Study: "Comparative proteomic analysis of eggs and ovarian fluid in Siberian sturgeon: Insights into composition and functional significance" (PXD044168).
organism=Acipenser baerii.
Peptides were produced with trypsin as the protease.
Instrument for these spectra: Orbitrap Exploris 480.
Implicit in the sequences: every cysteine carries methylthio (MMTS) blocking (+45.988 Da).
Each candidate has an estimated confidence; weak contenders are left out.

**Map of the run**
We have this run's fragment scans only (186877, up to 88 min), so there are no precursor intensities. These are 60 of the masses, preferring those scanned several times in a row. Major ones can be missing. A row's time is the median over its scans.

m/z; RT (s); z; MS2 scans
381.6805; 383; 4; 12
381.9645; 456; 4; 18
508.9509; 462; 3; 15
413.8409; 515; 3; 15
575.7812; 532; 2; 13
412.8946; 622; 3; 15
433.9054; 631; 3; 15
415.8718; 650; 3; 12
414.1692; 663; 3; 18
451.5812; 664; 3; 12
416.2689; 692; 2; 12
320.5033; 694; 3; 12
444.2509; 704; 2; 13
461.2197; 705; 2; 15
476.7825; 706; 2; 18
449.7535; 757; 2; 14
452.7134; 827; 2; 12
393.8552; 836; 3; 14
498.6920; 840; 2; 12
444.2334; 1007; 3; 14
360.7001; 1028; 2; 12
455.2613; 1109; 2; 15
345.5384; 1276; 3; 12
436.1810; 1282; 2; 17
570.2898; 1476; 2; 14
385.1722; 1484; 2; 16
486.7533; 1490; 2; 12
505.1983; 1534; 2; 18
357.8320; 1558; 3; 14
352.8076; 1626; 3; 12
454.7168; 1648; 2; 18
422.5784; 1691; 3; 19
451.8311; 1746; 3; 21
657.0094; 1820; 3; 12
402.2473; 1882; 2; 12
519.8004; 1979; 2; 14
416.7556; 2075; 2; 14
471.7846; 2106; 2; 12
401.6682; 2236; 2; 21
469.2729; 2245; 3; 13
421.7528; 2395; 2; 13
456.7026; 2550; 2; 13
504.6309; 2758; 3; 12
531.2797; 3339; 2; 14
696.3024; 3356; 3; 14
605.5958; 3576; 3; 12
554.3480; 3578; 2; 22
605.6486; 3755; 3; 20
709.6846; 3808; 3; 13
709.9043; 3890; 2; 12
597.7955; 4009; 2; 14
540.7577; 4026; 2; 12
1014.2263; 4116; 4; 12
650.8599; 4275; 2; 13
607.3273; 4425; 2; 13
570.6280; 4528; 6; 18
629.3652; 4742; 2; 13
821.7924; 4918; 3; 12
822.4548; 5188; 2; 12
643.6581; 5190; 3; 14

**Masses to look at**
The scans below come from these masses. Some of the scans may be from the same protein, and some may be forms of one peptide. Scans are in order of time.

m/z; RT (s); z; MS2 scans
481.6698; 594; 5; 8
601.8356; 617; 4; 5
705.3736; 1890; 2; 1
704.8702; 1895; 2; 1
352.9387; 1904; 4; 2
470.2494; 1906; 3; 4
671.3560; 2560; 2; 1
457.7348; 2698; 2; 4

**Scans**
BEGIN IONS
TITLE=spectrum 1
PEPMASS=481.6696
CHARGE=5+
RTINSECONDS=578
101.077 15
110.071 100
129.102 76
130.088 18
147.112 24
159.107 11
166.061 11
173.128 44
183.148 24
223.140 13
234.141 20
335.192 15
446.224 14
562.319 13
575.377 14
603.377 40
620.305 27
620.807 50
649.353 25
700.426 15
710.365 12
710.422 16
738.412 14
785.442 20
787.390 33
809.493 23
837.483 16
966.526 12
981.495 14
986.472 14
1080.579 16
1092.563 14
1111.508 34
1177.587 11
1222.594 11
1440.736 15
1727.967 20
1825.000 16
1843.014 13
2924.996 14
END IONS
Candidates, best first:
#1 VHRPLPHENKPLSLHSVQTSK (99%)
Protein: Cystatin-B (EOD39_17489, A0A444V3A7, Acipenser ruthenus)
Fragment matches:
  110.071 immonium H
  129.102 y1-H2O
  130.088 y1-NH3
  147.112 y1
  234.141 y2
  335.192 y3
  446.224 y4-NH3
  562.319 y5
  575.377 a5
  603.377 b5
  649.353 y6
  700.426 b6
  809.493 a7
  837.483 b7
  966.526 b8
  1080.579 b9
  1825.000 b16-H2O
  1843.014 b16

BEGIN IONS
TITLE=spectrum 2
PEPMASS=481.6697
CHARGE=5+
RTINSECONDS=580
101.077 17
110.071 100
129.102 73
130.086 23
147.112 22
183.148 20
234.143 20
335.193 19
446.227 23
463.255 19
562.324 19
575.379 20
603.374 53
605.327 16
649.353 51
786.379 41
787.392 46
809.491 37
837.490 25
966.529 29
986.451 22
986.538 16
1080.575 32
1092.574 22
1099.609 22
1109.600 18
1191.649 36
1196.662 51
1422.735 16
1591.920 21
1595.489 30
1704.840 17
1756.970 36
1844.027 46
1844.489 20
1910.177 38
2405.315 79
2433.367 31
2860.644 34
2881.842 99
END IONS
Same precursor as scan 1 and at about the same time. Shared peaks include that scan's b7, b8, b9, y1, y2, y3, y5 and y6.
Candidates, best first:
#1 VHRPLPHENKPLSLHSVQTSK (99%)
Protein: Cystatin-B (EOD39_17489, A0A444V3A7, Acipenser ruthenus)
Fragment matches:
  110.071 immonium H
  129.102 y1-H2O
  130.086 y1-NH3
  147.112 y1
  234.143 y2
  335.193 y3
  446.227 y4-NH3
  463.255 y4
  562.324 y5
  575.379 a5
  603.374 b5
  649.353 y6
  809.491 a7
  837.490 b7
  966.529 b8
  986.538 y9
  1080.575 b9
  1099.609 y10
  1191.649 b10-NH3
  1196.662 y11

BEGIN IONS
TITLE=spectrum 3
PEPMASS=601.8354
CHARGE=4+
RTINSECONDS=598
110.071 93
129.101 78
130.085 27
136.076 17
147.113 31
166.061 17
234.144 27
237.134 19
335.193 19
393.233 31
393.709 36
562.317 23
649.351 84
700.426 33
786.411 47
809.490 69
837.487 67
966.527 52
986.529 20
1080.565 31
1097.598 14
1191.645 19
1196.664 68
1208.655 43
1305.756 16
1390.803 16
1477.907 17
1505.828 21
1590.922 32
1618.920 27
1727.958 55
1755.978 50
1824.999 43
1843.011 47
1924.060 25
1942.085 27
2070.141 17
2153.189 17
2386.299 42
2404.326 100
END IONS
Same neutral mass as scan 2, in a different charge state and at about the same time. Recurring here: scan 2's b9, y1, y2, y3, y5, y6, y9 and y11.
Candidates, best first:
#1 VHRPLPHENKPLSLHSVQTSK (99%)
Protein: Cystatin-B (EOD39_17489, A0A444V3A7, Acipenser ruthenus)
Fragment matches:
  110.071 immonium H
  129.101 y1-H2O
  130.085 y1-NH3
  147.113 y1
  234.144 y2
  237.134 b2
  335.193 y3
  393.233 b3
  393.709 y7 2+
  562.317 y5
  649.351 y6
  700.426 b6
  786.411 y7
  809.490 a7
  837.487 b7
  966.527 b8
  986.529 y9
  1080.565 b9
  1191.645 b10-NH3
  1196.664 y11
  1208.655 b10
  1505.828 b13
  1590.922 a14
  1618.920 b14
  1755.978 b15
  1824.999 b16-H2O
  1843.011 b16
  1924.060 b17-H2O
  1942.085 b17
  2070.141 b18
  2153.189 b19-H2O
  2404.326 prec

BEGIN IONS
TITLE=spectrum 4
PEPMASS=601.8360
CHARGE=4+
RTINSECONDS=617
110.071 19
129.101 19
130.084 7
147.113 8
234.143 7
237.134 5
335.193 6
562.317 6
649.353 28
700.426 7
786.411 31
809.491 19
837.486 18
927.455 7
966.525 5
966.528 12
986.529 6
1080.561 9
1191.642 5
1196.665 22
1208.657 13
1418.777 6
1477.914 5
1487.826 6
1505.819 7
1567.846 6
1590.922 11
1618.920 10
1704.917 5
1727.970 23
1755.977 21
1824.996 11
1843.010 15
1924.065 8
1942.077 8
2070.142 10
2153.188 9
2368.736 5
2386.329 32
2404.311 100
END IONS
The same precursor as scan 3 and at about the same time. The peaks in common include scan 3's y1, y2, y3, y5, y6, y7, y9 and y11.
Candidates, best first:
#1 VHRPLPHENKPLSLHSVQTSK (99%)
Protein: Cystatin-B (EOD39_17489, A0A444V3A7, Acipenser ruthenus)
Fragment matches:
  110.071 immonium H
  129.101 y1-H2O
  130.084 y1-NH3
  147.113 y1
  234.143 y2
  237.134 b2
  335.193 y3
  562.317 y5
  649.353 y6
  700.426 b6
  786.411 y7
  809.491 a7
  837.486 b7
  966.528 b8
  986.529 y9
  1080.561 b9
  1191.642 b10-NH3
  1196.665 y11
  1208.657 b10
  1487.826 b13-H2O
  1567.846 y14
  1590.922 a14
  1618.920 b14
  1704.917 y15
  1755.977 b15
  1824.996 b16-H2O
  1843.010 b16
  1924.065 b17-H2O
  1942.077 b17
  2070.142 b18
  2153.188 b19-H2O
  2404.311 prec

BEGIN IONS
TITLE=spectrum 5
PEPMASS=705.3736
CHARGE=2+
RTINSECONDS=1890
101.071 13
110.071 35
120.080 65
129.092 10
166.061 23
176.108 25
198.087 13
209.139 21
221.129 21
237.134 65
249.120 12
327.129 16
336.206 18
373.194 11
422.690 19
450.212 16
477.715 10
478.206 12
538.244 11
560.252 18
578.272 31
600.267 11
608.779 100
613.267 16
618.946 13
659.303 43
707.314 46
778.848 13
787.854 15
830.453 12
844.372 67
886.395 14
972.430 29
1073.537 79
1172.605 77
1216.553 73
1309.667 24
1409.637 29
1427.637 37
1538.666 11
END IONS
Candidates, best first:
#1 VHVGADEYLHLR isolated at M+1 (70%)
#2 another sequence or form (30%)
Protein: Cystatin-B (EOD39_17489, A0A444V3A7, Acipenser ruthenus), if the peptide is right
Fragment matches:
  110.071 immonium H
  209.139 a2
  237.134 b2
  336.206 b3
  830.453 y6
  1073.537 y9
  1172.605 y10
  1309.667 y11

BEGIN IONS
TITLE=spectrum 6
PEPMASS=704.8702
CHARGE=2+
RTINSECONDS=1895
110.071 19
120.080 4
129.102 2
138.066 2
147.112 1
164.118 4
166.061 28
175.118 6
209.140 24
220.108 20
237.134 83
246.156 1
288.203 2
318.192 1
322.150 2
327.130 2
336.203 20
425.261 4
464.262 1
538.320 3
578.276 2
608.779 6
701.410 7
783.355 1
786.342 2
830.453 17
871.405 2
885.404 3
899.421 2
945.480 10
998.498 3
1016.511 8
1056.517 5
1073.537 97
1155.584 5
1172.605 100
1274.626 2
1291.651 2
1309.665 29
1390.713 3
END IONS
Candidates, best first:
#1 VHVGADEYLHLR (99%)
Protein: Cystatin-B (EOD39_17489, A0A444V3A7, Acipenser ruthenus)
Fragment matches:
  110.071 immonium H
  175.118 y1
  209.140 a2
  237.134 b2
  288.203 y2
  318.192 b3-H2O
  336.203 b3
  425.261 y3
  464.262 b5
  701.410 y5
  830.453 y6
  945.480 y7
  998.498 y8-H2O
  1016.511 y8
  1056.517 y9-NH3
  1073.537 y9
  1155.584 y10-NH3
  1172.605 y10
  1291.651 y11-H2O
  1309.665 y11

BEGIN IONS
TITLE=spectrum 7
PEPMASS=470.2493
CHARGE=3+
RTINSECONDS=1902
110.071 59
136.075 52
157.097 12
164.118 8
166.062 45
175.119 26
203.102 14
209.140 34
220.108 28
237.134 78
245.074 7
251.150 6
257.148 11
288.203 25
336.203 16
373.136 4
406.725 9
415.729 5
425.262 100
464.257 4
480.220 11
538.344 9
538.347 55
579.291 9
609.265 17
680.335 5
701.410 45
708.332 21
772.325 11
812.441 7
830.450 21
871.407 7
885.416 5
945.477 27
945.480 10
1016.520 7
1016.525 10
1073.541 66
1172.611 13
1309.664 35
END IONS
Same neutral mass as scan 6, at another charge and at about the same time. The peaks in common include that scan's y3, y5, y6, y7, y8, y9, y10 and y11.
Candidates, best first:
#1 VHVGADEYLHLR (99%)
Protein: Cystatin-B (EOD39_17489, A0A444V3A7, Acipenser ruthenus)
Fragment matches:
  110.071 immonium H
  136.075 immonium Y
  157.097 int VG
  175.119 y1
  209.140 a2
  237.134 b2
  251.150 int LH
  288.203 y2
  336.203 b3
  373.136 int GADE
  406.725 y6-H2O 2+
  415.729 y6 2+
  425.262 y3
  464.257 b5
  538.347 y4
  579.291 b6
  680.335 a7
  701.410 y5
  708.332 b7
  812.441 y6-H2O
  830.450 y6
  945.480 y7
  1016.520 y8
  1073.541 y9
  1172.611 y10
  1309.664 y11

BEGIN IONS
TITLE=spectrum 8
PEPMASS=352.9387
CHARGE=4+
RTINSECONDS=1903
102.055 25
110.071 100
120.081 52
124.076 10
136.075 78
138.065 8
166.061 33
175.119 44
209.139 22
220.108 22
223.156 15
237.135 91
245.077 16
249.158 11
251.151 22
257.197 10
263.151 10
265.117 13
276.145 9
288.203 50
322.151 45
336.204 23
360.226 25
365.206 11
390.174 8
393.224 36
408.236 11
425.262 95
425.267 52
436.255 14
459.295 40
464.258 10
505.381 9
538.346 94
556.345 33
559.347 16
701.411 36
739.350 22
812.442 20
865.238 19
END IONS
The same neutral mass as scan 6, at another charge and at about the same time. Shared peaks include that scan's b2, b3, b5, y1, y2, y3 and y5.
Candidates, best first:
#1 VHVGADEYLHLR (99%)
Protein: Cystatin-B (EOD39_17489, A0A444V3A7, Acipenser ruthenus)
Fragment matches:
  102.055 immonium E
  110.071 immonium H
  136.075 immonium Y
  175.119 y1
  209.139 a2
  223.156 int LH-CO
  237.135 b2
  245.077 int DE
  251.151 int LH
  288.203 y2
  336.204 b3
  393.224 b4
  408.236 y3-NH3
  425.262 y3
  464.258 b5
  538.346 y4
  701.411 y5
  812.442 y6-H2O

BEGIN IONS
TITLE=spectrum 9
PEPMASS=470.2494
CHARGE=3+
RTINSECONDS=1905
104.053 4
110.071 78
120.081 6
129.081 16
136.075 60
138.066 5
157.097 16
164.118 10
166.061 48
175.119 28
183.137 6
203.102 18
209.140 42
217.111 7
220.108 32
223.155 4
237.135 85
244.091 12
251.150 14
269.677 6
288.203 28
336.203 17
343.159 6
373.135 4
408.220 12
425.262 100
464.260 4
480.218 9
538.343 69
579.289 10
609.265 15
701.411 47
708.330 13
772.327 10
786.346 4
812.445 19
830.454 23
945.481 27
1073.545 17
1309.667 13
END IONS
The same precursor as scan 7 and at about the same time. The peaks in common include that scan's y2, y3, y4, y5, y6, y7, y9 and y11.
Candidates, best first:
#1 VHVGADEYLHLR (99%)
Protein: Cystatin-B (EOD39_17489, A0A444V3A7, Acipenser ruthenus)
Fragment matches:
  110.071 immonium H
  136.075 immonium Y
  157.097 int VG
  175.119 y1
  209.140 a2
  223.155 int LH-CO
  237.135 b2
  244.091 int GAD
  251.150 int LH
  269.677 y4 2+
  288.203 y2
  336.203 b3
  343.159 int VGAD
  373.135 int GADE
  425.262 y3
  464.260 b5
  538.343 y4
  579.289 b6
  701.411 y5
  708.330 b7
  812.445 y6-H2O
  830.454 y6
  945.481 y7
  1073.545 y9
  1309.667 y11

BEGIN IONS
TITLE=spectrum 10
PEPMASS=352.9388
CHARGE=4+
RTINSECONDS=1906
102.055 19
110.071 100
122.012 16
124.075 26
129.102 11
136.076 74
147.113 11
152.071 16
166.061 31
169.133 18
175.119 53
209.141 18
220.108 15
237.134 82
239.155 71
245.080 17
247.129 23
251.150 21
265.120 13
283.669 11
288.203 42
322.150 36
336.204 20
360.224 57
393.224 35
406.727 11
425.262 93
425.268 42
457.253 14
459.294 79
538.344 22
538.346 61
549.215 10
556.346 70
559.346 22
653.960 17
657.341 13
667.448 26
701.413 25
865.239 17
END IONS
The same neutral mass as scan 7, at another charge and at about the same time. Recurring here: scan 7's b2, b3, y1, y2, y3, y4 and y5.
Candidates, best first:
#1 VHVGADEYLHLR (99%)
Protein: Cystatin-B (EOD39_17489, A0A444V3A7, Acipenser ruthenus)
Fragment matches:
  102.055 immonium E
  110.071 immonium H
  136.076 immonium Y
  175.119 y1
  209.141 a2
  237.134 b2
  251.150 int LH
  288.203 y2
  336.204 b3
  393.224 b4
  406.727 y6-H2O 2+
  425.262 y3
  538.346 y4
  701.413 y5

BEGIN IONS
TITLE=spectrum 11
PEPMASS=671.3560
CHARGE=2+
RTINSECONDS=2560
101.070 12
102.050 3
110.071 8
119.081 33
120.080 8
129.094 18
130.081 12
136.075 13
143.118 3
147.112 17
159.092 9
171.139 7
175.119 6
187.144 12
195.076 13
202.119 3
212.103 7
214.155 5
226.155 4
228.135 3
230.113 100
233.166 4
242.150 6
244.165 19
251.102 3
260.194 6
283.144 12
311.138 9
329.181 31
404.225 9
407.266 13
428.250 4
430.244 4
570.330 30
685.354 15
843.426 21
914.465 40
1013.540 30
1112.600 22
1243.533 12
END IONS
Candidates, best first:
#1 TQVVAGTN(deam)YFIK (99%)
Protein: Cystatin-B (EOD39_17489, A0A444V3A7, Acipenser ruthenus)
Fragment matches:
  101.070 immonium Q
  120.080 immonium F
  136.075 immonium Y
  147.112 y1
  202.119 a2
  212.103 b2-H2O
  228.135 int QV
  230.113 b2
  260.194 y2
  283.144 int YF-CO
  311.138 int YF
  329.181 b3
  407.266 y3
  428.250 b4
  570.330 y4
  685.354 y5
  843.426 y7
  914.465 y8
  1013.540 y9
  1112.600 y10

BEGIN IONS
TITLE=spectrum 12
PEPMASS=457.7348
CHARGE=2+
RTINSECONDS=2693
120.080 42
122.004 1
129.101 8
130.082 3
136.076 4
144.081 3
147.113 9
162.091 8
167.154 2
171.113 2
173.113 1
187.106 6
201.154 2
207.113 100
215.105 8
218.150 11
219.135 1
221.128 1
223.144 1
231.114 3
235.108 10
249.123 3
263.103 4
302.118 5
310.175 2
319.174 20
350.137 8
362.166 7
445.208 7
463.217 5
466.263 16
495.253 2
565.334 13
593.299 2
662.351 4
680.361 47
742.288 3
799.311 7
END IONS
Candidates, best first:
#1 SFDVFTAK (99%)
Protein: Cystatin-B (EOD39_17489, A0A444V3A7, Acipenser ruthenus)
Fragment matches:
  120.080 immonium F
  129.101 y1-H2O
  147.113 y1
  187.106 int DV-CO
  207.113 a2
  215.105 int DV
  218.150 y2
  221.128 int FT-CO
  231.114 int FT-H2O
  235.108 b2
  249.123 int FT
  263.103 int FD
  350.137 b3
  463.217 int DVFT
  466.263 y4
  565.334 y5
  662.351 y6-H2O
  680.361 y6

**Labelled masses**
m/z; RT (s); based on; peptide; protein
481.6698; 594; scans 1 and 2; VHRPLPHENKPLSLHSVQTSK; Cystatin-B (A0A444V3A7)
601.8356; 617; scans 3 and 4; VHRPLPHENKPLSLHSVQTSK; Cystatin-B (A0A444V3A7)
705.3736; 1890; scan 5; VHVGADEYLHLR isolated at M+1 (uncertain); Cystatin-B (A0A444V3A7), if the peptide is right
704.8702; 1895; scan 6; VHVGADEYLHLR; Cystatin-B (A0A444V3A7)
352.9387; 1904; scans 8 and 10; VHVGADEYLHLR; Cystatin-B (A0A444V3A7)
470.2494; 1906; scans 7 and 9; VHVGADEYLHLR; Cystatin-B (A0A444V3A7)
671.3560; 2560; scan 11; TQVVAGTN(deam)YFIK; Cystatin-B (A0A444V3A7)
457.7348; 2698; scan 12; SFDVFTAK; Cystatin-B (A0A444V3A7)

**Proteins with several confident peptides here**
- Scans 1, 2, 3, 4, 6, 7, 8, 9, 10, 11 and 12: 4 peptides of Cystatin-B (EOD39_17489, A0A444V3A7, Acipenser ruthenus). These scans cover residues 36-43 and 47-91 of its 100 residues. Scan 5 may belong here too.